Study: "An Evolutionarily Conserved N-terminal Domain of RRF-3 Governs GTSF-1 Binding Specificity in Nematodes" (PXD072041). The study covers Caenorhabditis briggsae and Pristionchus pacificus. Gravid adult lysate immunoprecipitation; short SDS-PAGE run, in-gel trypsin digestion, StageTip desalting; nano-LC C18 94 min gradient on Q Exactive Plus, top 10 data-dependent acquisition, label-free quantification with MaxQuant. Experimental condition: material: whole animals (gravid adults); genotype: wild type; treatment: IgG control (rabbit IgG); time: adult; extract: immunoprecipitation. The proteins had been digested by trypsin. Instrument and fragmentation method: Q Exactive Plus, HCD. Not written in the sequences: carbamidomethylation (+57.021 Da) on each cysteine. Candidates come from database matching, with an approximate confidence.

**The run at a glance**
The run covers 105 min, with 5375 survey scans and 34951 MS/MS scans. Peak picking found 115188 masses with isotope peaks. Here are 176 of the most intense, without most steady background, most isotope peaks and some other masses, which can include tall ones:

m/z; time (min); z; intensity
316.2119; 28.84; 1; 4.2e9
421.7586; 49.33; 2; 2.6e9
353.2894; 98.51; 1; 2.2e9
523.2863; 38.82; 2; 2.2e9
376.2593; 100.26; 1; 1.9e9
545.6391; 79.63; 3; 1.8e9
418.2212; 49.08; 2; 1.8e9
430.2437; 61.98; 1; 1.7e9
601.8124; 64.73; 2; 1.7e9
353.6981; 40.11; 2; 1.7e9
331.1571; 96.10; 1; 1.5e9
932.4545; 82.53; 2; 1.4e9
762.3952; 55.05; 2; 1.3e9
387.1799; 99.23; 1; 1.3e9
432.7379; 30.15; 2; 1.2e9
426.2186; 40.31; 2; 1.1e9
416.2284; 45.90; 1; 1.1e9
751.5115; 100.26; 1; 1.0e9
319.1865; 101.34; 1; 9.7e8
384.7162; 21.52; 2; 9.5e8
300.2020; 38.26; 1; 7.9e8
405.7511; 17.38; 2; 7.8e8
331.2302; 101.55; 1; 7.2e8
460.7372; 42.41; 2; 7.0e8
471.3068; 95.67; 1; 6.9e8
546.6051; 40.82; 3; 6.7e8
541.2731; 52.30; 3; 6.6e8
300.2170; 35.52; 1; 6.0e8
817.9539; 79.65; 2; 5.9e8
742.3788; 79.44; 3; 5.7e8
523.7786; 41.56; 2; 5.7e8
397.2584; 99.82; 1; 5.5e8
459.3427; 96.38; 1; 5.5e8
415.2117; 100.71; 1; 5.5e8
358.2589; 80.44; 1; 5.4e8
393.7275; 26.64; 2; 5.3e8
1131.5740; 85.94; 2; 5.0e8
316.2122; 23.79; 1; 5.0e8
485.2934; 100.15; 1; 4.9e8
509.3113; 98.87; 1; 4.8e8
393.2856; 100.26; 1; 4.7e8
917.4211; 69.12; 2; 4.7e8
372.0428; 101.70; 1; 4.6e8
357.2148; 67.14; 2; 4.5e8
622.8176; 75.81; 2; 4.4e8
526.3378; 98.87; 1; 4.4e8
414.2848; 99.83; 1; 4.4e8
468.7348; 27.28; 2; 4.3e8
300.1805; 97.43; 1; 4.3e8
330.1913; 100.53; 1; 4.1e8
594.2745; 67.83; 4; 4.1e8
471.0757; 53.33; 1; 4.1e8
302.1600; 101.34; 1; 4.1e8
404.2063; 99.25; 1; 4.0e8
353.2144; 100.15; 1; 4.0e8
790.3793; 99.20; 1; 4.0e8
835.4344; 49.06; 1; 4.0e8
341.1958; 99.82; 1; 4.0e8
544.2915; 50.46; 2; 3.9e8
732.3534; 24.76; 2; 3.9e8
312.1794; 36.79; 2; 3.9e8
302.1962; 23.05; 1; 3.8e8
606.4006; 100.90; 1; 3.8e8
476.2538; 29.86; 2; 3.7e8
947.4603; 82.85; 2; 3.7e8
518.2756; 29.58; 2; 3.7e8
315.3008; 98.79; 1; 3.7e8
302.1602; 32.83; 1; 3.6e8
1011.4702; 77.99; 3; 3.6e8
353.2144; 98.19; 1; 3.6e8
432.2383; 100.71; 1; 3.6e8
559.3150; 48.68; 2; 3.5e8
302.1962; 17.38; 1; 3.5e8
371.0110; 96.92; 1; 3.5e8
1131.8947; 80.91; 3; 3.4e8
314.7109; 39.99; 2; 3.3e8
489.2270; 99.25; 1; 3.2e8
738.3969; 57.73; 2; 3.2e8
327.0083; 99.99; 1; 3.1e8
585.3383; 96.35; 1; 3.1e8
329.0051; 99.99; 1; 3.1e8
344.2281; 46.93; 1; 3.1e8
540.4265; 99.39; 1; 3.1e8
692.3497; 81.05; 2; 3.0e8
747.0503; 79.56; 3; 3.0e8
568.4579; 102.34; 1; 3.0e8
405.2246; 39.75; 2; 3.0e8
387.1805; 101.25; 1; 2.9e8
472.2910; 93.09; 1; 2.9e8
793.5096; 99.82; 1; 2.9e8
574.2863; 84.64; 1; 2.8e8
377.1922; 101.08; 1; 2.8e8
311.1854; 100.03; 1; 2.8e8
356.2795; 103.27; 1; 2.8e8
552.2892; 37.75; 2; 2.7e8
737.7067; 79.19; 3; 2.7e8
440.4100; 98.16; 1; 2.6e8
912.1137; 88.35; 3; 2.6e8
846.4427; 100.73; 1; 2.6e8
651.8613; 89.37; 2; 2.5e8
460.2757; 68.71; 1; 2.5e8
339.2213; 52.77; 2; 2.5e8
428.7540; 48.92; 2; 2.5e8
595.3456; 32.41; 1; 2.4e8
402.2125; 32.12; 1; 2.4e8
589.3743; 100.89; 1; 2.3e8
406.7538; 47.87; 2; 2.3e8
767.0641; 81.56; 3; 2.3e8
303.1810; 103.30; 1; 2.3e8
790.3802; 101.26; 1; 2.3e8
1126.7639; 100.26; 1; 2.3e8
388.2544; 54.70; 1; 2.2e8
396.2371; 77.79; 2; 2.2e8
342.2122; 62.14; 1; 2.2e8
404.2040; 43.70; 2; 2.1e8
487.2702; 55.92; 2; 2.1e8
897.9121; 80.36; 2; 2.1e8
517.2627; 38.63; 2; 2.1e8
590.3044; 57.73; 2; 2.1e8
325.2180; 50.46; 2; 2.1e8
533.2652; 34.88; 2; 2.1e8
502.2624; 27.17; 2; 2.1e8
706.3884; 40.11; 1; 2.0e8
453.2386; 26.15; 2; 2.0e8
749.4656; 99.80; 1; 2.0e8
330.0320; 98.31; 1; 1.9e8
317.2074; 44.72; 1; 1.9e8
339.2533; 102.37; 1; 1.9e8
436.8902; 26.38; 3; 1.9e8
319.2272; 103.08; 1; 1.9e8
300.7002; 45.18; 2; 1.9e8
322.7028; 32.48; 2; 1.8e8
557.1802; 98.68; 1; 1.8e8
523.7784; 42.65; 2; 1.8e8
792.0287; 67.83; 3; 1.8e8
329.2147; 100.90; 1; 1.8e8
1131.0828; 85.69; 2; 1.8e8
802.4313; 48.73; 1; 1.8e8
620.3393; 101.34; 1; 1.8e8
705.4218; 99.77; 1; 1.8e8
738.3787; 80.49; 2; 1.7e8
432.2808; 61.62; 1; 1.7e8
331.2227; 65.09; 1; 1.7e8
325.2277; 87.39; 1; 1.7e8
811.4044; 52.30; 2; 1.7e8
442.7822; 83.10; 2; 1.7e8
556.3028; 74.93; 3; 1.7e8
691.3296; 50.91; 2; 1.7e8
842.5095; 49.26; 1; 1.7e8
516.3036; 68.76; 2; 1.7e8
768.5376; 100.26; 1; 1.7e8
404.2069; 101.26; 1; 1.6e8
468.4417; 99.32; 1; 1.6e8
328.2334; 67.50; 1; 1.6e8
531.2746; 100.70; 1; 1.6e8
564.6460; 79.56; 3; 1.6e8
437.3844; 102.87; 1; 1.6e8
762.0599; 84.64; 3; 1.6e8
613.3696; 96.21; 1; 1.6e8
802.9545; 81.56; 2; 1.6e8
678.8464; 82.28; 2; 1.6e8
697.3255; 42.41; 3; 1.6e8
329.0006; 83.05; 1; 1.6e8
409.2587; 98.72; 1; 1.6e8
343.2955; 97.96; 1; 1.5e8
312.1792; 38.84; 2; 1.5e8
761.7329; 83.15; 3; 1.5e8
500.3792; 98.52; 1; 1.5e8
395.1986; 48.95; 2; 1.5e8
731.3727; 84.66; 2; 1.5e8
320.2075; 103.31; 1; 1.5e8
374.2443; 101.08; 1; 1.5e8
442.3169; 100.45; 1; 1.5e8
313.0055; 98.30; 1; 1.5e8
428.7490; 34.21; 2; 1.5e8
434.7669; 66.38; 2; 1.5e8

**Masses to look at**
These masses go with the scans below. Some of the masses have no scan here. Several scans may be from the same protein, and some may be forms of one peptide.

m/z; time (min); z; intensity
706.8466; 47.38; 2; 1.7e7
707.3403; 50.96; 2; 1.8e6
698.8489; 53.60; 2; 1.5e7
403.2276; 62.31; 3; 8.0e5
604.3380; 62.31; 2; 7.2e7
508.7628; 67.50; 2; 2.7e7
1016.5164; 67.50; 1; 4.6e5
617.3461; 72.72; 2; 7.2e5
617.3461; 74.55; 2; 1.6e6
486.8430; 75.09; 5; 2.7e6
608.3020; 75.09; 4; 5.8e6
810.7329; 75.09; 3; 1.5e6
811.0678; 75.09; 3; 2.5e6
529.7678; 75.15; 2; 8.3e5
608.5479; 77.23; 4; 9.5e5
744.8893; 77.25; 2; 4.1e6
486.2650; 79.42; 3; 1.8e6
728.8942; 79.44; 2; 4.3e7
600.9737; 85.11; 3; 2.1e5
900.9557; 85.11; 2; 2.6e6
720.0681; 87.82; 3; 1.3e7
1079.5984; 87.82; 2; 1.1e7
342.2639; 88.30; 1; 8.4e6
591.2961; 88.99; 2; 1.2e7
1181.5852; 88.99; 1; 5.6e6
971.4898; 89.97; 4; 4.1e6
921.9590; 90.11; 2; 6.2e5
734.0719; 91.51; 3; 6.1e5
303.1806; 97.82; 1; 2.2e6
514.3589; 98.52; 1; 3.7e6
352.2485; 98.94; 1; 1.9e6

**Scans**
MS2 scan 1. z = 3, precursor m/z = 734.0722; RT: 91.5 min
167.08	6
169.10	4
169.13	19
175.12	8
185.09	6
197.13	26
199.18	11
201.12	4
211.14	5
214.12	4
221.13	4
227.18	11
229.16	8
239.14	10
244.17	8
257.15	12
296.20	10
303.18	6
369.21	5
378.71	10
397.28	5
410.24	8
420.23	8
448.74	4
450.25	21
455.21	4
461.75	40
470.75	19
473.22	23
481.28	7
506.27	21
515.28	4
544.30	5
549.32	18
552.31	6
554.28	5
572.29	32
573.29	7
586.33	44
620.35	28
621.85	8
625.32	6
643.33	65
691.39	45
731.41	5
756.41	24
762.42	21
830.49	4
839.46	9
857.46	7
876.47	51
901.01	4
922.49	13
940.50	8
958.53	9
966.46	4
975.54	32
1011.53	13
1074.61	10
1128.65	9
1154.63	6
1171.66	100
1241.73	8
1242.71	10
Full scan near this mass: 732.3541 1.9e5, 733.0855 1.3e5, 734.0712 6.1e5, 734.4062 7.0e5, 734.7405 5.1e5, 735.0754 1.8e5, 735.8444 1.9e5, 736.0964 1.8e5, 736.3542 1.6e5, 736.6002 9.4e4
Peak assignments: y11 at 1171.66 | b6 at 643.33 | y8 at 876.47 | y6 at 691.39 | y11++ at 586.33 | b5 at 572.29 | y9 at 975.54 | y5 at 620.35 | PV internal at 197.13 | b7 at 756.41 | b4 at 473.22 | y7 at 762.42 | y3 at 450.25 | PV-CO internal at 169.13 | y4 at 549.32 | b10-H2O at 1011.53 | b2 at 257.15 | y10 at 1074.61 | b2-H2O at 239.14 | PVV internal at 296.20 | b8-H2O at 839.46 | y1 at 175.12 | PVVN internal at 410.24 | a2 at 229.16 | y12++ at 621.85 | b9-H2O at 940.50 | PVVNA internal at 481.28 | b8 at 857.46 | b6-H2O at 625.32 | y11-NH3 at 1154.63 | PVVNAA internal at 552.31 | y2 at 303.18 | a5 at 544.30 | b5-H2O at 554.28 | TAPV internal at 369.21 | AP internal at 169.10 | VN internal at 214.12 | b4-H2O at 455.21
Likeliest peptide: (ac)-LTTDVALTTAPVVNAAAVFQR
Reliability: 0.75
Other candidates: something unlisted [0.25]
From: Vdac-1 (WBGene00091110, A0A2A6BH84, Pristionchus pacificus), if the peptide is right

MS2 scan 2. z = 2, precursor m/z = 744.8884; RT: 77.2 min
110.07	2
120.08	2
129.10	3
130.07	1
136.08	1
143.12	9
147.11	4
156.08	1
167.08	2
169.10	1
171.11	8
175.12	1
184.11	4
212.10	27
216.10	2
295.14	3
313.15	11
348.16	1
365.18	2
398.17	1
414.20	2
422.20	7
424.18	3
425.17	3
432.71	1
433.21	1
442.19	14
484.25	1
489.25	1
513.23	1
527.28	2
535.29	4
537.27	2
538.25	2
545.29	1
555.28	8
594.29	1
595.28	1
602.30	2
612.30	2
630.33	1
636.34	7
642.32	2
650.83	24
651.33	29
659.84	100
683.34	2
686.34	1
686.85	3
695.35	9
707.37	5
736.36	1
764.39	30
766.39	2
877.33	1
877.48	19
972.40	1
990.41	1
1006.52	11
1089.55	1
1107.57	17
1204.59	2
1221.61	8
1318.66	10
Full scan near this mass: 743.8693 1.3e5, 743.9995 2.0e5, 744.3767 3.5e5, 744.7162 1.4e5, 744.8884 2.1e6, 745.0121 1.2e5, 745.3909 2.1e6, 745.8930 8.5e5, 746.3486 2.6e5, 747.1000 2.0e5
Peak assignments: y12++ at 659.84 | y7 at 764.39 | y12-NH3++ at 651.33 | PN internal at 212.10 | y12-H2O++ at 650.83 | y8 at 877.48 | y10 at 1107.57 | PNTE internal at 442.19 | PNT internal at 313.15 | y9 at 1006.52 | y12 at 1318.66 | a2 at 143.12 | y13++ at 695.35 | b2 at 171.11 | y11 at 1221.61 | PNTEI internal at 555.28 | y3 at 422.20 | y5 at 636.34 | y6 at 707.37 | PN-CO internal at 184.11 | y1 at 147.11 | y4 at 535.29 | y13-NH3++ at 686.85 | PNT-H2O internal at 295.14 | y1-H2O at 129.10 | y11-H2O++ at 602.30 | b6 at 612.30 | NT internal at 216.10 | y2 at 365.18 | y11-NH3 at 1204.59 | y13-H2O++ at 686.34 | y10-H2O at 1089.55 | y10-H2O++ at 545.29 | b6-H2O at 594.29 | AP internal at 169.10 | y2-NH3 at 348.16
Likeliest peptide: VAPNTEIGATLGW(diox)K
Reliability: 0.90
Other candidates: none
From: Vdac-1 (WBGene00091110, A0A2A6BH84, Pristionchus pacificus)

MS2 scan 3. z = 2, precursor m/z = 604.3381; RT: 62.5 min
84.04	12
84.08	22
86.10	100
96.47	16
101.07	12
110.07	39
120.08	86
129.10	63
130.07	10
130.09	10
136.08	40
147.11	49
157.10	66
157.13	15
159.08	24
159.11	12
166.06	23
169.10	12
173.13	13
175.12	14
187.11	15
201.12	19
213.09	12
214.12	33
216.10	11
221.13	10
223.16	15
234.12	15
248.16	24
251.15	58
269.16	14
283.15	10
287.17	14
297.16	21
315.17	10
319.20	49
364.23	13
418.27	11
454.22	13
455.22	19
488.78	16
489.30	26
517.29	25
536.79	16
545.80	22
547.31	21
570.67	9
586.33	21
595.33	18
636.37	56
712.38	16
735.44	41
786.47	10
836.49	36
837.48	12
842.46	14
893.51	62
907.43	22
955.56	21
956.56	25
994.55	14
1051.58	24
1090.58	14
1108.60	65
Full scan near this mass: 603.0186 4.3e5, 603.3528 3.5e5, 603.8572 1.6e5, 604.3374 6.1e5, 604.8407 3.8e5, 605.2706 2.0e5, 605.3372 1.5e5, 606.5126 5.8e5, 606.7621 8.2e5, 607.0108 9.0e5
Peak assignments: imm. F at 120.08 | b2 at 157.10 | y12 at 1108.60 | a2 at 129.10 | y9 at 893.51 | y6 at 636.37 | y1 at 147.11 | y3 at 319.20 | y7 at 735.44 | y8 at 836.49 | b3 at 214.12 | y5 at 489.30 | y11-H2O++ at 517.29 | y11 at 1051.58 | GT internal at 159.08 | y2 at 248.16 | y12-H2O++ at 545.80 | imm. K-NH3 at 84.08 | b4-H2O at 297.16 | b6-H2O at 455.22 | TV internal at 201.12 | prec-H2O++ at 595.33 | y10-H2O++ at 488.78 | y12-H2O at 1090.58 | a4 at 287.17 | y10 at 994.55 | TV-CO internal at 173.13 | y4 at 418.27 | GGT internal at 216.10 | b4 at 315.17 | y1-NH3 at 130.09
Likeliest peptide: VGGTGTVFAVATK
Reliability: 0.99
Other candidates: none
From: Vdac-1 (WBGene00091110, A0A2A6BH84, Pristionchus pacificus)

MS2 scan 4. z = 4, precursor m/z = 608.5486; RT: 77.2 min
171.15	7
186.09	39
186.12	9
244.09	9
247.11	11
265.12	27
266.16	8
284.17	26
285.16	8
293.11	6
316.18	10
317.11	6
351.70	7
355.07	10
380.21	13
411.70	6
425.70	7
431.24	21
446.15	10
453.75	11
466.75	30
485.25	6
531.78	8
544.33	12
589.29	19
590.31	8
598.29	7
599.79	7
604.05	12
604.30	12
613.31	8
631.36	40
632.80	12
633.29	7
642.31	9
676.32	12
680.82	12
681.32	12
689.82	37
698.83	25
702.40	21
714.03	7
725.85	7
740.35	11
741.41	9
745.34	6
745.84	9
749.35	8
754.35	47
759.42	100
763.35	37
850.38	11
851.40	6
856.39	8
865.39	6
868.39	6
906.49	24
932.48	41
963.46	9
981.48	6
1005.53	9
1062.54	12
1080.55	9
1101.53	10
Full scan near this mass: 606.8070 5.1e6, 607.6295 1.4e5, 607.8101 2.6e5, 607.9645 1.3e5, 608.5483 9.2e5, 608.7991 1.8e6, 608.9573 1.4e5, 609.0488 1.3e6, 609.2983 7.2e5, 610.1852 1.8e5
Peak assignments: y7 at 759.42 | b13-H2O++ at 754.35 | y5 at 631.36 | b12-H2O++ at 689.82 | b13++ at 763.35 | a2 at 265.12 | y2 at 284.17 | b12++ at 698.83 | y8 at 906.49 | y6 at 702.40 | y3 at 431.24 | b10-H2O++ at 589.29 | y7++ at 380.21 | prec-NH3++++ at 604.30 | y4 at 544.33 | y12++ at 676.32 | b9-H2O at 1062.54 | b11-H2O++ at 632.80 | prec-H2O++++ at 604.05 | y8++ at 453.75 | b7-H2O at 850.38 | N(deam)SNE internal at 446.15 | y5++ at 316.18 | b9 at 1080.55 | NE internal at 244.09 | y7-H2O at 741.41 | y17+++ at 642.31 | b8-H2O at 963.46 | y2-H2O at 266.16 | b9-H2O++ at 531.78 | b15-H2O++ at 856.39 | b7-H2O++ at 425.70 | y13++ at 725.85 | y6++ at 351.70 | b11-NH3++ at 633.29 | b10++ at 598.29 | N(deam)SN internal at 317.11 | b7 at 868.39 | b2 at 293.11 | b8 at 981.48 | b15++ at 865.39 | SLFH internal at 485.25
Likeliest peptide: EYTLHSHIVN(deam)SNEFGASLFHK
Reliability: 0.80
Other candidates: EYTLHSHIVNSN(deam)EFGASLFHK [0.15]
The peaks do not settle the modification site.
From: Vdac-1 (WBGene00091110, A0A2A6BH84, Pristionchus pacificus)

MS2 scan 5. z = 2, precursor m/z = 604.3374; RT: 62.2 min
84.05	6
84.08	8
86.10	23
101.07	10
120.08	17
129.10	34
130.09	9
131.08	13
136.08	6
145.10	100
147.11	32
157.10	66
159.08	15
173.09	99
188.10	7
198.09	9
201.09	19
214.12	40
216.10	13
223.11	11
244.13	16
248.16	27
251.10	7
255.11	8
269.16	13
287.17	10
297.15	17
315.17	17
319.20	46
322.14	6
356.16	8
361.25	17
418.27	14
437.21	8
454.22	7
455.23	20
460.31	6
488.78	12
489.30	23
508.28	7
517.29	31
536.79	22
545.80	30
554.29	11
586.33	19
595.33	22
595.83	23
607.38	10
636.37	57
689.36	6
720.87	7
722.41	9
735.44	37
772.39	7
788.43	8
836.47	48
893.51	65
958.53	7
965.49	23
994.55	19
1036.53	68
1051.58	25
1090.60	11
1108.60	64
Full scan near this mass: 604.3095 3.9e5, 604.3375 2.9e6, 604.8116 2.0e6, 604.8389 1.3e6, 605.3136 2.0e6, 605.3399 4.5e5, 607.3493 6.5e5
Same precursor as scan 3 and at about the same time. The peaks in common include that scan's y4, y5, y6, y7, y9, y10, y11 and y12.
Peak assignments: b2 at 157.10 | y9 at 893.51 | y12 at 1108.60 | y6 at 636.37 | y3 at 319.20 | b3 at 214.12 | y7 at 735.44 | a2 at 129.10 | y1 at 147.11 | y11-H2O++ at 517.29 | y12-H2O++ at 545.80 | y2 at 248.16 | y11 at 1051.58 | prec-H2O++ isotope at 595.83 | y5 at 489.30 | prec-H2O++ at 595.33 | b6-H2O at 455.23 | y10 at 994.55 | b4 at 315.17 | imm. F at 120.08 | b4-H2O at 297.15 | GT internal at 159.08 | y4 at 418.27 | GGT internal at 216.10 | GT-CO internal at 131.08 | y10-H2O++ at 488.78 | y12-H2O at 1090.60 | b7-H2O at 554.29 | a4 at 287.17 | y1-NH3 at 130.09 | GGT-H2O internal at 198.09 | imm. K-NH3 at 84.08 | b9-H2O at 772.39
Likeliest peptide: VGGTGTVFAVATK
Reliability: 0.99
Other candidates: none
From: Vdac-1 (WBGene00091110, A0A2A6BH84, Pristionchus pacificus)
Likely also present: TAAENDFVTLK/2 at m/z 604.81, with b2 at 173.09 | b3 at 244.13 | y3 at 361.25 | y4 at 460.31 | y5 at 607.38 | y6 at 722.41 | y8 at 965.49 | y9 at 1036.53

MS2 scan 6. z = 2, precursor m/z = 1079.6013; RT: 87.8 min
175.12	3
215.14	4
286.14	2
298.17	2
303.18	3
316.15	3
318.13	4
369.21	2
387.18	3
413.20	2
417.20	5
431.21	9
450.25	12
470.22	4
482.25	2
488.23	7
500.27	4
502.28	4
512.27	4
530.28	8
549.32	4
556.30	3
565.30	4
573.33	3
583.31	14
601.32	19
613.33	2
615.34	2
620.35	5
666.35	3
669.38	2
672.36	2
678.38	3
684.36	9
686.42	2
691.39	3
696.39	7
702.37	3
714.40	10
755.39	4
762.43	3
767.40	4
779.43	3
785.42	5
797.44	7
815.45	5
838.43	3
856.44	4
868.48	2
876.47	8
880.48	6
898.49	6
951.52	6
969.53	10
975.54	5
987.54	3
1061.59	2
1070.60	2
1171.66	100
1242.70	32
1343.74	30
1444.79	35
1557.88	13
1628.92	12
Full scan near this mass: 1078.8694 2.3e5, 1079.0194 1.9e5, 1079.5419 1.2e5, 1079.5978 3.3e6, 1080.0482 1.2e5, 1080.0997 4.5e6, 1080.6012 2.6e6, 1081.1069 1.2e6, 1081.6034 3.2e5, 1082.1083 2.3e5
Peak assignments: y11 at 1171.66 | y14 at 1444.79 | y12 at 1242.70 | y13 at 1343.74 | b6 at 601.32 | b6-H2O at 583.31 | y15 at 1557.88 | y16 at 1628.92 | y3 at 450.25 | b7 at 714.40 | b10-H2O at 969.53 | b4 at 431.21 | y8 at 876.47 | b5 at 530.28 | b7-H2O at 696.39 | b8-H2O at 797.44 | b9-H2O at 898.49 | TTDV internal at 417.20 | b8 at 815.45 | y9 at 975.54 | y5 at 620.35 | b5-H2O at 512.27 | y4 at 549.32 | a5 at 502.28 | TTD internal at 318.13 | b2 at 215.14 | y1 at 175.12 | y6 at 691.39 | b10 at 987.54 | TDVA internal at 387.18 | y7 at 762.43 | a6 at 573.33 | y2 at 303.18 | TDV internal at 316.15 | DVA internal at 286.14 | b3-H2O at 298.17 | prec-H2O++ at 1070.60 | b4-H2O at 413.20 | TAPV internal at 369.21
Likeliest peptide: LTTDVALTTAPVVNAAAVFQR
Reliability: 0.99
Other candidates: none
From: Vdac-1 (WBGene00091110, A0A2A6BH84, Pristionchus pacificus)

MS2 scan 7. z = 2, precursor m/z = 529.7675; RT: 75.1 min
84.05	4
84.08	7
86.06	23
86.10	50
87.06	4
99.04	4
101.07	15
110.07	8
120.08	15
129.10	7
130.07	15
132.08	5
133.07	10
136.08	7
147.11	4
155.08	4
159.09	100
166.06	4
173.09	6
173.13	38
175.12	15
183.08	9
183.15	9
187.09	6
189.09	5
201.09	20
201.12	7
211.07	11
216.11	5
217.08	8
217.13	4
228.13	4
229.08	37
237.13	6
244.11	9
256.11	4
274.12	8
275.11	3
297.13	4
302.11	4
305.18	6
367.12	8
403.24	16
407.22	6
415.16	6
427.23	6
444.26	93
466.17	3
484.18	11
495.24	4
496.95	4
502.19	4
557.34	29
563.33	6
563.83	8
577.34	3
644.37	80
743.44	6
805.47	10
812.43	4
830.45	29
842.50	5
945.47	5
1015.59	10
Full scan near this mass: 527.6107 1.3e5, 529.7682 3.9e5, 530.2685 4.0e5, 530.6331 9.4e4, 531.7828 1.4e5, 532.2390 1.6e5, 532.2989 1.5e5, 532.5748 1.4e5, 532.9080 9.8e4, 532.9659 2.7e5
Peak assignments: imm. W at 159.09 | y4 at 444.26 | y6 at 644.37 | imm. L/I at 86.10 | SL-CO internal at 173.13 | b2 at 229.08 | y7 at 830.45 | y5 at 557.34 | a1 at 86.06 | a2 at 201.09 | y1 at 175.12 | b4-H2O at 484.18 | b2-H2O at 211.07 | WS internal at 274.12 | SL internal at 201.12 | b3 at 415.16 | y4-NH3 at 427.23 | y7-NH3++ at 407.22 | TA internal at 173.09 | y8 at 945.47 | b4 at 502.19 | WS-H2O internal at 256.11 | DW internal at 302.11 | TA-H2O internal at 155.08
Likeliest peptide: (ac)-ADWSLPTAR
Reliability: 0.85
Other candidates: something unlisted [0.15]
From: Vdac-1 (WBGene00091110, A0A2A6BH84, Pristionchus pacificus)

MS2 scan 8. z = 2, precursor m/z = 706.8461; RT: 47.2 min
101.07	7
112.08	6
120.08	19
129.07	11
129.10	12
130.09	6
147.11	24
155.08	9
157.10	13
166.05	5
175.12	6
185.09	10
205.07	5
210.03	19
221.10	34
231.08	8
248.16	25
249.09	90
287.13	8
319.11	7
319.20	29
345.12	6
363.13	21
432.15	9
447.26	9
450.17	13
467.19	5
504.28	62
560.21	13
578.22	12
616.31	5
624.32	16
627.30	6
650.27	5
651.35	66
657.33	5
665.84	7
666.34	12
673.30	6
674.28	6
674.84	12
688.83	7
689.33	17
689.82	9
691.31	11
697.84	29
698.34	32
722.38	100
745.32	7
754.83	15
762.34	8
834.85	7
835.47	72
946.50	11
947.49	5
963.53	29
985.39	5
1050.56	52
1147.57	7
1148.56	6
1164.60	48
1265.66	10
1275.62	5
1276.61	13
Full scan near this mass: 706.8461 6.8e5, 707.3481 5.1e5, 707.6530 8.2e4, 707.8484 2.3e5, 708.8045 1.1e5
Peak assignments: y7 at 722.38 | b2 at 249.09 | y8 at 835.47 | y6 at 651.35 | y5 at 504.28 | y10 at 1050.56 | y11 at 1164.60 | a2 at 221.10 | prec-H2O++ isotope at 698.34 | y3 at 319.20 | y9 at 963.53 | prec-H2O++ at 697.84 | y2 at 248.16 | y1 at 147.11 | b3 at 363.13 | imm. F at 120.08 | y12-H2O++ at 624.32 | b4 at 450.17 | b5-H2O at 560.21 | y1-H2O at 129.10 | b5 at 578.22 | prec-CH4SO++ at 674.84 | y9-NH3 at 946.50 | b6 at 691.31 | y12 at 1265.66 | b2-CH4SO at 185.09 | b4-H2O at 432.15 | y4 at 447.26 | b2-H2O at 231.08 | b7 at 762.34 | imm. Q at 101.07 | y11-NH3 at 1147.57 | b7-NH3 at 745.32 | y1-NH3 at 130.09 | b6-H2O at 673.30 | b3-H2O at 345.12 | b6-NH3 at 674.28
Likeliest peptide: M(ox)TNSQLAFGQATK
Reliability: 0.99
Other candidates: none
From: Vdac-1 (WBGene00091110, A0A2A6BH84, Pristionchus pacificus)

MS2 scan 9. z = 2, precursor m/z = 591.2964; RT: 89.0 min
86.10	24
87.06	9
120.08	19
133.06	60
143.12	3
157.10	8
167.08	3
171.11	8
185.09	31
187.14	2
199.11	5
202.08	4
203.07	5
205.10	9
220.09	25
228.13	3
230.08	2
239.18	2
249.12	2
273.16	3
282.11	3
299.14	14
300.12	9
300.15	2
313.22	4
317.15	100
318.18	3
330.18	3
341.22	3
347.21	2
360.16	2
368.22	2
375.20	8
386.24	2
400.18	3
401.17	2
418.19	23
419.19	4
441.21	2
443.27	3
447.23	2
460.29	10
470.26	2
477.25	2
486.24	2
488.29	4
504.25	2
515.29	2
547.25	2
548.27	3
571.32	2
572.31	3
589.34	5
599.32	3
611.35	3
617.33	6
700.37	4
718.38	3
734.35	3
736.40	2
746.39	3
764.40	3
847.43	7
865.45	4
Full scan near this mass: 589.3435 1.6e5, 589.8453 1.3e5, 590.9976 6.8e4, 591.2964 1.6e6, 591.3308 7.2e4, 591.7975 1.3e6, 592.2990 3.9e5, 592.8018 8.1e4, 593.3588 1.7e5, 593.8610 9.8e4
Peak assignments: y3 at 317.15 | y1 at 133.06 | PS internal at 185.09 | y2 at 220.09 | imm. L/I at 86.10 | y4 at 418.19 | imm. F at 120.08 | y3-H2O at 299.14 | a5 at 460.29 | y3-NH3 at 300.12 | b2 at 205.10 | imm. N at 87.06 | PS-CO internal at 157.10 | GL internal at 171.11 | b4 at 375.20 | b8-H2O at 847.43 | b6 at 617.33 | y2-NH3 at 203.07 | TP internal at 199.11 | a6 at 589.34 | b5 at 488.29 | b8 at 865.45 | y2-H2O at 202.08 | GLGL internal at 341.22 | y4-H2O at 400.18 | b3 at 318.18 | GL-CO internal at 143.12 | b6-H2O at 599.32 | GLG internal at 228.13 | b7 at 764.40 | PS-H2O internal at 167.08 | b7-H2O at 746.39 | a4 at 347.21 | GLE internal at 300.15 | FT internal at 249.12 | GLEF internal at 447.23 | a7 at 736.40 | y4-NH3 at 401.17 | y5-H2O at 547.25
Likeliest peptide: FGLGLEFTPSN
Reliability: 0.99
Other candidates: none
From: Vdac-1 (WBGene00091110, A0A2A6BH84, Pristionchus pacificus)

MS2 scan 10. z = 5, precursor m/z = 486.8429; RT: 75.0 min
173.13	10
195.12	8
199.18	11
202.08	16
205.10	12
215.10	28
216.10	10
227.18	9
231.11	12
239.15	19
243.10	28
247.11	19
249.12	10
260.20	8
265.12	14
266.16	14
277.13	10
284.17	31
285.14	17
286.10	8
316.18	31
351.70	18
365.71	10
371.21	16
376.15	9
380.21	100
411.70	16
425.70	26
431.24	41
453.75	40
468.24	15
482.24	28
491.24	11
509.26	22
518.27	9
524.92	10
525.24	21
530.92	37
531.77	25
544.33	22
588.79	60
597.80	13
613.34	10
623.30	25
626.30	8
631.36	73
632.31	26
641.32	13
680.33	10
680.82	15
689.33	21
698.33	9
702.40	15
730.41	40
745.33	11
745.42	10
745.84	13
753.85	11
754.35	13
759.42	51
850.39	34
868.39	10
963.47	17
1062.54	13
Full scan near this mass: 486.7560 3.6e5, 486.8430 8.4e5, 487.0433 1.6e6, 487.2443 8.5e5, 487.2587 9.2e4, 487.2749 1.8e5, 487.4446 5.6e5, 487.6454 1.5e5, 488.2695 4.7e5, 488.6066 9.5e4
Peak assignments: y7++ at 380.21 | y5 at 631.36 | b10-H2O++ at 588.79 | y7 at 759.42 | y3 at 431.24 | y8++ at 453.75 | b7-H2O at 850.39 | y5++ at 316.18 | y2 at 284.17 | b8-H2O++ at 482.24 | b11-H2O++ at 632.31 | b7-H2O++ at 425.70 | b9-H2O++ at 531.77 | y4 at 544.33 | y9-H2O++ at 509.26 | b12-H2O++ at 689.33 | y6++ at 351.70 | FH internal at 285.14 | b8-H2O at 963.47 | NS internal at 202.08 | y7-H2O++ at 371.21 | y6 at 702.40 | a2 at 265.12 | y2-H2O at 266.16 | b11++ at 641.32 | b13-NH3++ at 754.35 | b10++ at 597.80 | b9-H2O at 1062.54 | FG internal at 205.10 | b13-H2O++ at 753.85 | b8++ at 491.24 | b7 at 868.39 | y5-H2O at 613.34 | GAS internal at 216.10 | y9++ at 518.27 | b3-H2O at 376.15 | b12++ at 698.33 | b5-H2O at 626.30
Likeliest peptide: EYTLHSHIVNSNEFGASLFHK
Reliability: 0.99
Other candidates: none
From: Vdac-1 (WBGene00091110, A0A2A6BH84, Pristionchus pacificus)

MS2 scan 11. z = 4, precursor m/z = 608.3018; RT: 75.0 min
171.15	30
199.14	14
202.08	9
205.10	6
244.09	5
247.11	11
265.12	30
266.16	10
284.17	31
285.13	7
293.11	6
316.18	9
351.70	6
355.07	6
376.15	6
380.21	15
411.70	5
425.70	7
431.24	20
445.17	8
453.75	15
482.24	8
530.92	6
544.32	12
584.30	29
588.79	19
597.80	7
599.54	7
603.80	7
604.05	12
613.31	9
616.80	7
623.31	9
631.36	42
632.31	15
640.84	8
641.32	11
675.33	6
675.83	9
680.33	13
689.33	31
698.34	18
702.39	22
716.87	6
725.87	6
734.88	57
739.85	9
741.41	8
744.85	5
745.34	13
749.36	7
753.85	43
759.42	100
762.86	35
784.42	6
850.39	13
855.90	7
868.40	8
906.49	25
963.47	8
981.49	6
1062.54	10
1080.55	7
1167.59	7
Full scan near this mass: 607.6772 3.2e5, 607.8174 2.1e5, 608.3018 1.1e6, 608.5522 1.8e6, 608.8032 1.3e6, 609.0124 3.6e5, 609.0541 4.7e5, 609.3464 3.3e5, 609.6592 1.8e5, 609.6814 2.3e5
The same neutral mass as scan 10, at another charge and at about the same time. Recurring here: scan 10's y4, y5, y5++, y6, y6++, y7, y7++ and y8++.
Peak assignments: y7 at 759.42 | b13-H2O++ at 753.85 | y5 at 631.36 | b13++ at 762.86 | y2 at 284.17 | b12-H2O++ at 689.33 | a2 at 265.12 | y8 at 906.49 | y6 at 702.39 | y3 at 431.24 | b10-H2O++ at 588.79 | b12++ at 698.34 | b11-H2O++ at 632.31 | y7++ at 380.21 | y8++ at 453.75 | b7-H2O at 850.39 | y4 at 544.32 | prec-NH3++++ at 604.05 | b11++ at 641.32 | y2-H2O at 266.16 | b9-H2O at 1062.54 | y12++ at 675.83 | y5++ at 316.18 | NS internal at 202.08 | b8-H2O at 963.47 | b8-H2O++ at 482.24 | y7-H2O at 741.41 | NSNE internal at 445.17 | b7 at 868.40 | b7-H2O++ at 425.70 | b15-H2O++ at 855.90 | b10++ at 597.80 | FH internal at 285.13 | prec-H2O++++ at 603.80 | b9 at 1080.55 | b8 at 981.49 | b2 at 293.11 | FG internal at 205.10 | b3-H2O at 376.15 | y6++ at 351.70 | NE internal at 244.09
Likeliest peptide: EYTLHSHIVNSNEFGASLFHK
Reliability: 0.99
Other candidates: none
From: Vdac-1 (WBGene00091110, A0A2A6BH84, Pristionchus pacificus)

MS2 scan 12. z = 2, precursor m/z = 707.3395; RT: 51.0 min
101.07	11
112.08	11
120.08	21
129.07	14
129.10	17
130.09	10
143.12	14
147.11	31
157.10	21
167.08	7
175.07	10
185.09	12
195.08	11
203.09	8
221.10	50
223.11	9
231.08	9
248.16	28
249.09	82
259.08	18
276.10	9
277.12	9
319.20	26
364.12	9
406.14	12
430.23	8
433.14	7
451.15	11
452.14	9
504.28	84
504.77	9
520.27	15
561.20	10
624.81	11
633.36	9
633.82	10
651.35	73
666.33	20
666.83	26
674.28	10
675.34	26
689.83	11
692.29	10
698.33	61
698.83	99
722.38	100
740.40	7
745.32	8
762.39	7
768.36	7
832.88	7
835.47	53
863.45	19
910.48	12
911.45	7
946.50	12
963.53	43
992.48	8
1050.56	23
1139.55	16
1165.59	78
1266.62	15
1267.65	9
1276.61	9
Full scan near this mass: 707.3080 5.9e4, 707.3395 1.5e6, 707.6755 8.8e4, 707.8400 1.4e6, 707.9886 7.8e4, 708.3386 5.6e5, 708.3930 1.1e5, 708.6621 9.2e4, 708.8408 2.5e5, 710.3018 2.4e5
Against scan 8, the neutral mass is about 0.99 Da heavier. Shared peaks include that scan's y2, y3, y5, y6, y7, y8, y9 and y10. Moved by the same mass: that scan's b3 to 364.12, b4 to 451.15, b6 to 692.29, y11 to 1165.59, y12 to 1266.62.
Peak assignments: y7 at 722.38 | prec-NH3++ at 698.83 | y5 at 504.28 | b2 at 249.09 | y11 at 1165.59 | y6 at 651.35 | prec-H2O++ at 698.33 | y8 at 835.47 | a2 at 221.10 | y9 at 963.53 | y1 at 147.11 | y2 at 248.16 | prec-CH4SO++ at 675.34 | y3 at 319.20 | y10 at 1050.56 | imm. F at 120.08 | y1-H2O at 129.10 | y12 at 1266.62 | y9-NH3 at 946.50 | b2-CH4SO at 185.09 | imm. Q at 101.07 | b4 at 451.15 | y12-H2O++ at 624.81 | y12++ at 633.82 | b6-H2O at 674.28 | b5-H2O at 561.20 | b6 at 692.29 | y1-NH3 at 130.09 | b2-H2O at 231.08 | b3 at 364.12 | y4-NH3 at 430.23 | b7-H2O at 745.32 | b4-H2O at 433.14
Likeliest peptide: M(ox)TN(deam)SQLAFGQATK
Reliability: 0.99
Other candidates: none
From: Vdac-1 (WBGene00091110, A0A2A6BH84, Pristionchus pacificus)

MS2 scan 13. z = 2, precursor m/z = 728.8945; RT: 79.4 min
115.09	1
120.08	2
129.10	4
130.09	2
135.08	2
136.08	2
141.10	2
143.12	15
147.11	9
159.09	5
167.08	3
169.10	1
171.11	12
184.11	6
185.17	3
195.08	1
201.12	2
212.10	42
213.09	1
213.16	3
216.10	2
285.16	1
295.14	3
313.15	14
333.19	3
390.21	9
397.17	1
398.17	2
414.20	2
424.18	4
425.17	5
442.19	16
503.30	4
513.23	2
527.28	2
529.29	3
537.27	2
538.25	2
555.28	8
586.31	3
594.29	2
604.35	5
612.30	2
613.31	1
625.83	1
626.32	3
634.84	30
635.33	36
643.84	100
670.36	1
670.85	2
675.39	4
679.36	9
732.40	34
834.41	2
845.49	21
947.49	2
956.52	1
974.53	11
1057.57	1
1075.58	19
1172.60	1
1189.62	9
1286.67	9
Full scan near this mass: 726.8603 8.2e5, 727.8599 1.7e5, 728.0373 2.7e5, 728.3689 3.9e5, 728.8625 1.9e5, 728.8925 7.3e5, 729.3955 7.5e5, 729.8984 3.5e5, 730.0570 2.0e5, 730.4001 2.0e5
Against scan 2, the neutral mass is about 31.99 Da lighter. The peaks in common include that scan's b2, b6 and y1. Moved by the same mass: scan 2's y2 to 333.19, y3 to 390.21, y4 to 503.30, y5 to 604.35, y6 to 675.39.
Peak assignments: y12++ at 643.84 | PN internal at 212.10 | y12-NH3++ at 635.33 | y7 at 732.40 | y12-H2O++ at 634.84 | y8 at 845.49 | y10 at 1075.58 | PNTE internal at 442.19 | a2 at 143.12 | PNT internal at 313.15 | b2 at 171.11 | y9 at 974.53 | y11 at 1189.62 | y3 at 390.21 | y1 at 147.11 | y13++ at 679.36 | y12 at 1286.67 | PNTEI internal at 555.28 | PN-CO internal at 184.11 | y5 at 604.35 | imm. W at 159.09 | y1-H2O at 129.10 | y6 at 675.39 | y4 at 503.30 | y2 at 333.19 | PNT-H2O internal at 295.14 | y11-H2O++ at 586.31 | y10-H2O++ at 529.29 | NT internal at 216.10 | y13-NH3++ at 670.85 | y1-NH3 at 130.09 | b6 at 612.30 | AP-CO internal at 141.10 | b6-H2O at 594.29 | y10-H2O at 1057.57 | AP internal at 169.10 | y11-NH3 at 1172.60 | y9-H2O at 956.52 | y13-H2O++ at 670.36
Likeliest peptide: VAPNTEIGATLGWK
Reliability: 0.99
Other candidates: none
From: Vdac-1 (WBGene00091110, A0A2A6BH84, Pristionchus pacificus)

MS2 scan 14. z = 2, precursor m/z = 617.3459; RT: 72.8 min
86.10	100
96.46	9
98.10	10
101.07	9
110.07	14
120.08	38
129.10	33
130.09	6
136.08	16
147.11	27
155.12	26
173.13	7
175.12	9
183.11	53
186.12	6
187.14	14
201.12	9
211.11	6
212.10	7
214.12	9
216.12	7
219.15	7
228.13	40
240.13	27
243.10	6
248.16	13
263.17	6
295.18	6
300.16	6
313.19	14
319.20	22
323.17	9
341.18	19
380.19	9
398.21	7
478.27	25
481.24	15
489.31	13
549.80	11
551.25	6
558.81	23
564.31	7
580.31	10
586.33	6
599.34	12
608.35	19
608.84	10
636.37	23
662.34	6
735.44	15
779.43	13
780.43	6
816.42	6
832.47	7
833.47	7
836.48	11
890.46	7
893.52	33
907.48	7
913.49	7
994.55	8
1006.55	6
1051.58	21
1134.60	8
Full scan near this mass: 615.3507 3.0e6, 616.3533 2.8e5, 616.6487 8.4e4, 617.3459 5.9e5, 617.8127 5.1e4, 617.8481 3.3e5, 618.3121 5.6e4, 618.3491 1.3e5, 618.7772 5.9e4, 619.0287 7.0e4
Compared with scan 3, this peptide measures about 26.02 Da heavier. The peaks in common include scan 3's y3, y5, y6, y7, y8, y9, y10 and y11. Moved by the same mass: scan 3's b2 to 183.11, b3 to 240.13, b4 to 341.18.
Peak assignments: b2 at 183.11 | imm. F at 120.08 | y9 at 893.52 | y1-H2O at 129.10 | b3 at 240.13 | y1 at 147.11 | a2 at 155.12 | y6 at 636.37 | y3 at 319.20 | y11 at 1051.58 | prec-H2O++ at 608.35 | b4 at 341.18 | b6-H2O at 481.24 | y7 at 735.44 | a4 at 313.19 | y5 at 489.31 | y2 at 248.16 | y8 at 836.48 | a1 at 98.10 | b7-H2O at 580.31 | prec-NH3++ at 608.84 | TV internal at 201.12 | b5-H2O at 380.19 | b4-H2O at 323.17 | y10 at 994.55 | TV-CO internal at 173.13 | b5 at 398.21 | y1-NH3 at 130.09
Likeliest peptide: (+26)-VGGTGTVFAVATK
Reliability: 0.85
Other candidates: something unlisted [0.15]
From: Vdac-1 (WBGene00091110, A0A2A6BH84, Pristionchus pacificus)

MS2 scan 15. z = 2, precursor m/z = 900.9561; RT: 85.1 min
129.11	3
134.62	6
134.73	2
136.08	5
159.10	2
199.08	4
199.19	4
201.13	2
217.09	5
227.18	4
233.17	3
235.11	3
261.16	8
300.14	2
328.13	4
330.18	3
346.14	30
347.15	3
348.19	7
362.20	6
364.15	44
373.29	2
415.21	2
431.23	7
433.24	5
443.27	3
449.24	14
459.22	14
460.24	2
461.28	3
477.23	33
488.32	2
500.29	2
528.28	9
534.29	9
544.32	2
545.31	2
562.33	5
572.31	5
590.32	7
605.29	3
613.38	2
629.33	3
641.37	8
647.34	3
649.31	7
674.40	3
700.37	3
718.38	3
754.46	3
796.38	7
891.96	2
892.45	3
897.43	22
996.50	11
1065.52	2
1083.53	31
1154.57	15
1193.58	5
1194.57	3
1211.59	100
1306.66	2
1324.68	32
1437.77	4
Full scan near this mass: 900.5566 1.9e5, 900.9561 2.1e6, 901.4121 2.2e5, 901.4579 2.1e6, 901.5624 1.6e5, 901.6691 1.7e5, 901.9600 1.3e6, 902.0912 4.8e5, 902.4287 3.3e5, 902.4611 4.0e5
Peak assignments: y12 at 1211.59 | b3 at 364.15 | b4 at 477.23 | y13 at 1324.68 | y10 at 1083.53 | b3-H2O at 346.14 | y8 at 897.43 | y11 at 1154.57 | a4 at 449.24 | b4-H2O at 459.22 | y9 at 996.50 | y5 at 534.29 | SFL internal at 348.19 | b5 at 590.32 | y6 at 649.31 | y7 at 796.38 | y3 at 362.20 | a5 at 562.33 | y12-H2O at 1193.58 | b5-H2O at 572.31 | y4 at 433.24 | y14 at 1437.77 | prec-NH3++ at 892.45 | b7 at 718.38 | y12-NH3 at 1194.57 | SFLI internal at 461.28 | b6-H2O at 629.33 | b7-H2O at 700.37 | b6 at 647.34 | prec-H2O++ at 891.96 | y10-H2O at 1065.52 | y13-H2O at 1306.66
Likeliest peptide: ESFLIGASVTFDTATNK
Reliability: 0.99
Other candidates: none
From: Vdac-1 (WBGene00091110, A0A2A6BH84, Pristionchus pacificus)

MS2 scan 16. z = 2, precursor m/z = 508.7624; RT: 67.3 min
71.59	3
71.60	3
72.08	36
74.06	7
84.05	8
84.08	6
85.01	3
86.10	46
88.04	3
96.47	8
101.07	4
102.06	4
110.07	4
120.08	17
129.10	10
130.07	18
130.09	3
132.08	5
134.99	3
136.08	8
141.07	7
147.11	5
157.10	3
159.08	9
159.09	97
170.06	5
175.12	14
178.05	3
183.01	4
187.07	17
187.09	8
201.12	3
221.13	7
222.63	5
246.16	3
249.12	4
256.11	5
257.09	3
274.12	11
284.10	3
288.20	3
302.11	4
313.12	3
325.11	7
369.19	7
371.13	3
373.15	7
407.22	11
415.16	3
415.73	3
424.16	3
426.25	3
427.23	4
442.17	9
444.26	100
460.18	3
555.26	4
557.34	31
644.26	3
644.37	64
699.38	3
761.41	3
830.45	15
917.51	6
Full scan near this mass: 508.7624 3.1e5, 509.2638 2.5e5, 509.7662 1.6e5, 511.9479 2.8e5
Compared with scan 7, the neutral mass is about 42.01 Da lighter. The peaks in common include that scan's y1, y4, y5, y6 and y7. Shifted by that mass: that scan's b2 to 187.07, b3 to 373.15, b4 to 460.18.
Peak assignments: y4 at 444.26 | imm. W at 159.09 | y6 at 644.37 | imm. L/I at 86.10 | y5 at 557.34 | b2 at 187.07 | y7 at 830.45 | y1 at 175.12 | y7-NH3++ at 407.22 | WS internal at 274.12 | a2 at 159.08 | b4-H2O at 442.17 | imm. T at 74.06 | b3 at 373.15 | WS-H2O internal at 256.11 | y4++ at 222.63 | DW internal at 302.11 | y4-NH3 at 427.23 | b5-H2O at 555.26 | y4-H2O at 426.25 | SL internal at 201.12 | b4 at 460.18 | y7++ at 415.73 | y2 at 246.16 | imm. D at 88.04
Likeliest peptide: ADWSLPTAR
Reliability: 0.99
Other candidates: none
From: Vdac-1 (WBGene00091110, A0A2A6BH84, Pristionchus pacificus)

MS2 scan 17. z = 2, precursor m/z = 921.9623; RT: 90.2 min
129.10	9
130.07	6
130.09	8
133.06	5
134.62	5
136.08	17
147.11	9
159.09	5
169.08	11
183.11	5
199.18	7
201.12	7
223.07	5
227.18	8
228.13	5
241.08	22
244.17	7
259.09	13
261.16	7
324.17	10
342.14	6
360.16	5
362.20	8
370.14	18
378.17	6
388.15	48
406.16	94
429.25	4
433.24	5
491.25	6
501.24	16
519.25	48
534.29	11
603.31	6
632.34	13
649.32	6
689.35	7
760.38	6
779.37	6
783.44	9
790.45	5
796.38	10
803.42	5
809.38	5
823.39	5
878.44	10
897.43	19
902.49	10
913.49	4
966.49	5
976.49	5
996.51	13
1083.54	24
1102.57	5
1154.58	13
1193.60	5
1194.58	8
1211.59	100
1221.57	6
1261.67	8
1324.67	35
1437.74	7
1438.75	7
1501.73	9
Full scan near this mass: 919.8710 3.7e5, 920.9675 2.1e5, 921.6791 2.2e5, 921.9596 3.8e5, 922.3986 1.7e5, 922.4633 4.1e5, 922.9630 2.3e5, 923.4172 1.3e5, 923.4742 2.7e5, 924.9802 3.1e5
Relative to scan 15, this peptide measures about 42.01 Da heavier. Shared peaks include scan 15's y6, y7, y8, y9, y10, y11, y12 and y13. Shifted by that mass: that scan's b3 to 406.16, b4 to 519.25, b5 to 632.34, b6 to 689.35, b7 to 760.38.
Peak assignments: y12 at 1211.59 | b3 at 406.16 | b4 at 519.25 | b3-H2O at 388.15 | y13 at 1324.67 | y10 at 1083.54 | b2-H2O at 241.08 | y8 at 897.43 | b4-H2O at 501.24 | b2 at 259.09 | y11 at 1154.58 | b5 at 632.34 | y9 at 996.51 | y5 at 534.29 | y7 at 796.38 | y1-H2O at 129.10 | y1 at 147.11 | y3 at 362.20 | LI internal at 227.18 | y1-NH3 at 130.09 | LI-CO internal at 199.18 | b6 at 689.35 | VT internal at 201.12 | y2 at 261.16 | y7-NH3 at 779.37 | y6 at 649.32 | b7 at 760.38 | a4 at 491.25 | a3 at 378.17 | VT-H2O internal at 183.11 | y4 at 433.24
Likeliest peptide: (ac)-ESFLIGASVTFDTATNK
Reliability: 0.90
Other candidates: none
From: Vdac-1 (WBGene00091110, A0A2A6BH84, Pristionchus pacificus)

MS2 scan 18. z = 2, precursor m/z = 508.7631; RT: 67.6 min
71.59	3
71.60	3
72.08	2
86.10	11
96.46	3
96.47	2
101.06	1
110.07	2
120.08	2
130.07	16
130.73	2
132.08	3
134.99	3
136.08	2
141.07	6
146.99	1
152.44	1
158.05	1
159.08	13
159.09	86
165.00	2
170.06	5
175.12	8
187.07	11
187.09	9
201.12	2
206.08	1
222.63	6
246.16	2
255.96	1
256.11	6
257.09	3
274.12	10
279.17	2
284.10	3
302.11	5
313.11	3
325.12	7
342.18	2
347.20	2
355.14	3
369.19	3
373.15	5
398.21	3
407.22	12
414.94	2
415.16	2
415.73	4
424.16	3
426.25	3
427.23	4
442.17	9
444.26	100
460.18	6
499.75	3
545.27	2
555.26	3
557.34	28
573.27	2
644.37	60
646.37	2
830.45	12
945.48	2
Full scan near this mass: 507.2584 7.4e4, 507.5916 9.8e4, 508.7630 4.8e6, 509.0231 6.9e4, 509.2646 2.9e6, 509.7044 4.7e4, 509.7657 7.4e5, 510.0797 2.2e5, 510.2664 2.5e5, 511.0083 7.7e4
Same precursor as scan 16 and at about the same time. Recurring here: scan 16's y1, y2, y4, y4++, y5, y6, y7 and y7++.
Peak assignments: y4 at 444.26 | imm. W at 159.09 | y6 at 644.37 | y5 at 557.34 | a2 at 159.08 | y7 at 830.45 | y7-NH3++ at 407.22 | b2 at 187.07 | imm. L/I at 86.10 | WS internal at 274.12 | b4-H2O at 442.17 | y1 at 175.12 | WS-H2O internal at 256.11 | y4++ at 222.63 | b4 at 460.18 | b3 at 373.15 | DW internal at 302.11 | y4-NH3 at 427.23 | y7++ at 415.73 | y4-H2O at 426.25 | b5-H2O at 555.26 | prec-H2O++ at 499.75 | b3-H2O at 355.14 | y8 at 945.48 | y3 at 347.20 | a5 at 545.27 | y2 at 246.16 | y5++ at 279.17 | SL internal at 201.12 | b5 at 573.27
Likeliest peptide: ADWSLPTAR
Reliability: 0.99
Other candidates: none
From: Vdac-1 (WBGene00091110, A0A2A6BH84, Pristionchus pacificus)

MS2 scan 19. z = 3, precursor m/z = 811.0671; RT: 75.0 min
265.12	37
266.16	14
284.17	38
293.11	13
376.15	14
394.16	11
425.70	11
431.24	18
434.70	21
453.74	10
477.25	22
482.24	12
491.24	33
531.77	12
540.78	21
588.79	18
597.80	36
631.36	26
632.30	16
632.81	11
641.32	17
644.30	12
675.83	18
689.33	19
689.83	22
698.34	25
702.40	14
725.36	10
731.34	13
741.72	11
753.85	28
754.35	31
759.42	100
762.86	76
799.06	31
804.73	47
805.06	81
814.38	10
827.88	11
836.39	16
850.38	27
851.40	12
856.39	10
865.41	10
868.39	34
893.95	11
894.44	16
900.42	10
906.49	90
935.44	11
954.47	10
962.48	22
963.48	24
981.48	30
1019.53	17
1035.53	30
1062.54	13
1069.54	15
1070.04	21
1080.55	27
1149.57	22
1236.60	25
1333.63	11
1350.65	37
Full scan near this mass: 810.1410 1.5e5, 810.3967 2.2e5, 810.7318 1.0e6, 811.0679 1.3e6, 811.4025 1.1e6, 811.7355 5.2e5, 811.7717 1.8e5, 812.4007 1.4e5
Peak assignments: y7 at 759.42 | y8 at 906.49 | prec-NH3+++ at 805.06 | b13++ at 762.86 | prec-H2O+++ at 804.73 | y2 at 284.17 | y12 at 1350.65 | a2 at 265.12 | b10++ at 597.80 | b7 at 868.39 | b8++ at 491.24 | b13-NH3++ at 754.35 | b8 at 981.48 | y9 at 1035.53 | b13-H2O++ at 753.85 | b7-H2O at 850.38 | b9 at 1080.55 | y5 at 631.36 | y11 at 1236.60 | b12++ at 698.34 | b8-H2O at 963.48 | y10 at 1149.57 | b12-NH3++ at 689.83 | y17++ at 962.48 | b7++ at 434.70 | y19++ isotope at 1070.04 | b9++ at 540.78 | b12-H2O++ at 689.33 | y12++ at 675.83 | y3 at 431.24 | b10-H2O++ at 588.79 | b11++ at 641.32 | b14++ at 836.39 | y19++ at 1069.54 | y6 at 702.40 | y2-H2O at 266.16 | b3-H2O at 376.15 | b2 at 293.11 | b9-H2O at 1062.54 | b6 at 731.34 | b9-H2O++ at 531.77 | b5 at 644.30 | b8-H2O++ at 482.24 | y12-NH3 at 1333.63 | b17-NH3++ at 935.44 | y16++ at 893.95 | b3 at 394.16 | b14-NH3++ at 827.88 | b7-H2O++ at 425.70 | y13++ at 725.36 | b16++ at 900.42 | y8++ at 453.74 | b15-NH3++ at 856.39
Likeliest peptide: EYTLHSHIVNSNEFGASLFHK as its M+1 isotope
Reliability: 0.99
Other candidates: none
From: Vdac-1 (WBGene00091110, A0A2A6BH84, Pristionchus pacificus)

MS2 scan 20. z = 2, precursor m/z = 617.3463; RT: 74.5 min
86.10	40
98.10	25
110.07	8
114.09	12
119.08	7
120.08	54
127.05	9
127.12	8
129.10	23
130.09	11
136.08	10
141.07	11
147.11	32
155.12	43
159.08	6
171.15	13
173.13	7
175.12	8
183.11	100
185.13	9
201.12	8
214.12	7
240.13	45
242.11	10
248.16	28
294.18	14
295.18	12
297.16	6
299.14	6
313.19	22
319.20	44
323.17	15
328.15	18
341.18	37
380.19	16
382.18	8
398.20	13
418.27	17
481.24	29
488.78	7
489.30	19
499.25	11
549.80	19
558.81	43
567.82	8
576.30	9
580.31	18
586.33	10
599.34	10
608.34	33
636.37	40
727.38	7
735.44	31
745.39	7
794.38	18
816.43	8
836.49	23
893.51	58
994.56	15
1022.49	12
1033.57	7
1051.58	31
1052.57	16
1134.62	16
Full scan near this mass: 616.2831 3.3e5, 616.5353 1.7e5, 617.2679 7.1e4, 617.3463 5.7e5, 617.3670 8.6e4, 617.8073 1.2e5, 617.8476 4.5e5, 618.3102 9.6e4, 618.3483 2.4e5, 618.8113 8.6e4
Peak assignments: nothing assigned
Likeliest peptide: no peptide assigned

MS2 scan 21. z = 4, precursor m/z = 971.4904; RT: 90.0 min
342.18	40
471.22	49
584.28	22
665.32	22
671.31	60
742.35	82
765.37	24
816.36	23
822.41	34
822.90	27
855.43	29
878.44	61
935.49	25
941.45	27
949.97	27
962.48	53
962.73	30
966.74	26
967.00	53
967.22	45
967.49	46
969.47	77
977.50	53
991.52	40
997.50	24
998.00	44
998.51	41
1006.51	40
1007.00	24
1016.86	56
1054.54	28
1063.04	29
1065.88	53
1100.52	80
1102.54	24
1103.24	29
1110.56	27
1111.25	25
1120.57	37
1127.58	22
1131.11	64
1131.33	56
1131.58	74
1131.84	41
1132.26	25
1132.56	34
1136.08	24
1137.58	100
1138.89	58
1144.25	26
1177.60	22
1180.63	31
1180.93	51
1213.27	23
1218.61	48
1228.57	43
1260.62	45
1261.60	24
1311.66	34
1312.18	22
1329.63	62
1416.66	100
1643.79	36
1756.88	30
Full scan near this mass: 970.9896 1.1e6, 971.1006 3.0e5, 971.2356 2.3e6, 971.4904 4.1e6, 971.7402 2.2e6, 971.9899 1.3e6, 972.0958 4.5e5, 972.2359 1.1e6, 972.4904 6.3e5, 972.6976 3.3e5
Peak assignments: y13 at 1416.66 | y32+++ at 1137.58 | y7 at 742.35 | y10 at 1100.52 | y9 at 969.47 | y12 at 1329.63 | y6 at 671.31 | y29+++ at 1016.86 | y30+++ at 1065.88 | prec-NH3++++ isotope at 967.00 | b4 at 471.22 | y34+++ at 1218.61 | b19-NH3++ at 998.00 | y11 at 1228.57 | b19++ at 1006.51 | b3 at 342.18 | y15 at 1643.79 | y24++ at 1311.66 | y16 at 1756.88 | b20++ at 1063.04 | y8 at 855.43 | b20-NH3++ at 1054.54 | b21-H2O++ at 1110.56 | b18++ at 949.97 | b18-NH3++ at 941.45 | prec-NH3++++ at 966.74 | y17++ at 935.49 | b19-H2O++ at 997.50 | y14++ at 765.37 | y21++ at 1136.08 | b7-NH3 at 816.36 | y5 at 584.28 | y21-NH3++ at 1127.58 | y12++ at 665.32
Likeliest peptide: LNNESQFGAAVQHTLSNSLILNLSTQMNLASNEGHK as its M+2 isotope
Reliability: 0.99
Other candidates: none
From: Vdac-1 (WBGene00091110, A0A2A6BH84, Pristionchus pacificus)

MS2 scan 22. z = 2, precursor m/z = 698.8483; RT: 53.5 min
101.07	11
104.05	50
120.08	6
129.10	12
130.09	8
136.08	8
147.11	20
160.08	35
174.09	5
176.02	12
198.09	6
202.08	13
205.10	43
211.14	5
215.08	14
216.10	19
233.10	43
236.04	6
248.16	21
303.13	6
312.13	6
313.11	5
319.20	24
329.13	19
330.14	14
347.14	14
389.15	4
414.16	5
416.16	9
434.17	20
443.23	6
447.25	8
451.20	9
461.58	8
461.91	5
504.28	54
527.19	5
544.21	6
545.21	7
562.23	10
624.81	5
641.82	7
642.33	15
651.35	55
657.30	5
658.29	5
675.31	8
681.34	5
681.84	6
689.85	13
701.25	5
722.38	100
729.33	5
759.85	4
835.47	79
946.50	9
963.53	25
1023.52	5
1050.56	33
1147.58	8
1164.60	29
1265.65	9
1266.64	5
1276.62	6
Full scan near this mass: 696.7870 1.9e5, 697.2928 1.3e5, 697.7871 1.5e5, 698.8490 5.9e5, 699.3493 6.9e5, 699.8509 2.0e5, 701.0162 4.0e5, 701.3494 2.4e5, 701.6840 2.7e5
Relative to scan 8, this peptide measures about 16.00 Da lighter. Shared peaks include scan 8's y5, y6, y7, y8, y9, y10, y11 and y12. Shifted by that mass: that scan's b2 to 233.10, b3 to 347.14, b4 to 434.17, b5 to 562.23, b6 to 675.31.
Peak assignments: y7 at 722.38 | y8 at 835.47 | y6 at 651.35 | y5 at 504.28 | imm. M at 104.05 | b2 at 233.10 | a2 at 205.10 | y10 at 1050.56 | y11 at 1164.60 | y9 at 963.53 | y3 at 319.20 | y2 at 248.16 | b4 at 434.17 | y1 at 147.11 | b3-H2O at 329.13 | TN internal at 216.10 | NSQ internal at 330.14 | b3 at 347.14 | b2-H2O at 215.08 | NS internal at 202.08 | prec-H2O++ at 689.85 | y1-H2O at 129.10 | imm. Q at 101.07 | b5 at 562.23 | y12 at 1265.65 | b4-H2O at 416.16 | y9-NH3 at 946.50 | y4 at 447.25 | y11-NH3 at 1147.58 | y1-NH3 at 130.09 | b6 at 675.31 | b5-NH3 at 545.21 | NSQ-H2O internal at 312.13 | NSQL internal at 443.23 | TNS internal at 303.13 | imm. F at 120.08 | TN-H2O internal at 198.09 | b7-NH3 at 729.33 | b6-H2O at 657.30 | b6-NH3 at 658.29 | y12-NH3++ at 624.81 | NS-CO internal at 174.09
Likeliest peptide: MTNSQLAFGQATK
Reliability: 0.99
Other candidates: none
From: Vdac-1 (WBGene00091110, A0A2A6BH84, Pristionchus pacificus)

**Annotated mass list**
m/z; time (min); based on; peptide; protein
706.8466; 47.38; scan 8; M(ox)TNSQLAFGQATK; Vdac-1 (A0A2A6BH84)
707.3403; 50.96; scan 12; M(ox)TN(deam)SQLAFGQATK; Vdac-1 (A0A2A6BH84)
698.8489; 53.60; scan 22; MTNSQLAFGQATK; Vdac-1 (A0A2A6BH84)
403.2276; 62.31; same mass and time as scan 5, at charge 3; VGGTGTVFAVATK; Vdac-1 (A0A2A6BH84)
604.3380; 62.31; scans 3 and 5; VGGTGTVFAVATK; Vdac-1 (A0A2A6BH84)
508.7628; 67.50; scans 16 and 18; ADWSLPTAR; Vdac-1 (A0A2A6BH84)
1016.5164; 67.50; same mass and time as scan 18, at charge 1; ADWSLPTAR; Vdac-1 (A0A2A6BH84)
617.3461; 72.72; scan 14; (+26)-VGGTGTVFAVATK; Vdac-1 (A0A2A6BH84)
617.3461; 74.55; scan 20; unknown; -
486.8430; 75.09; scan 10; EYTLHSHIVNSNEFGASLFHK; Vdac-1 (A0A2A6BH84)
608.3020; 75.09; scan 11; EYTLHSHIVNSNEFGASLFHK; Vdac-1 (A0A2A6BH84)
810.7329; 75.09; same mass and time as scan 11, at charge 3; EYTLHSHIVNSNEFGASLFHK; Vdac-1 (A0A2A6BH84)
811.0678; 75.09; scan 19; EYTLHSHIVNSNEFGASLFHK as its M+1 isotope; Vdac-1 (A0A2A6BH84)
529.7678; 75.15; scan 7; (ac)-ADWSLPTAR; Vdac-1 (A0A2A6BH84)
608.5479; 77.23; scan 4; EYTLHSHIVN(deam)SNEFGASLFHK (site uncertain); Vdac-1 (A0A2A6BH84)
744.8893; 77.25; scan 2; VAPNTEIGATLGW(diox)K; Vdac-1 (A0A2A6BH84)
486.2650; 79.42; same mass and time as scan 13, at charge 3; VAPNTEIGATLGWK; Vdac-1 (A0A2A6BH84)
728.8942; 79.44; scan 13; VAPNTEIGATLGWK; Vdac-1 (A0A2A6BH84)
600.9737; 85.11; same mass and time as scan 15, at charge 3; ESFLIGASVTFDTATNK; Vdac-1 (A0A2A6BH84)
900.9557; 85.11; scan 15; ESFLIGASVTFDTATNK; Vdac-1 (A0A2A6BH84)
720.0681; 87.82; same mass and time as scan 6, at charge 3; LTTDVALTTAPVVNAAAVFQR; Vdac-1 (A0A2A6BH84)
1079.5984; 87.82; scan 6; LTTDVALTTAPVVNAAAVFQR; Vdac-1 (A0A2A6BH84)
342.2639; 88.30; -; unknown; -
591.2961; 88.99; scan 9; FGLGLEFTPSN; Vdac-1 (A0A2A6BH84)
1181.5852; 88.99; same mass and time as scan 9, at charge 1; FGLGLEFTPSN; Vdac-1 (A0A2A6BH84)
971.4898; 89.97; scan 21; LNNESQFGAAVQHTLSNSLILNLSTQMNLASNEGHK as its M+2 isotope; Vdac-1 (A0A2A6BH84)
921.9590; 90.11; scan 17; (ac)-ESFLIGASVTFDTATNK; Vdac-1 (A0A2A6BH84)
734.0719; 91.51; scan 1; (ac)-LTTDVALTTAPVVNAAAVFQR (uncertain); Vdac-1 (A0A2A6BH84), if the peptide is right
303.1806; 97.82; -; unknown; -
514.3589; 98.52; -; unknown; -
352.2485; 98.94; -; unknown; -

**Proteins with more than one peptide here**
- Scans 2, 3, 4, 5, 6, 7, 8, 9, 10, 11, 12, 13, 14, 15, 16, 17, 18, 19, 21 and 22: 9 peptides of Vdac-1 (WBGene00091110, A0A2A6BH84, Pristionchus pacificus). These scans cover residues 177-284 and 297-343 of its 343 residues. Scan 1 may belong here too.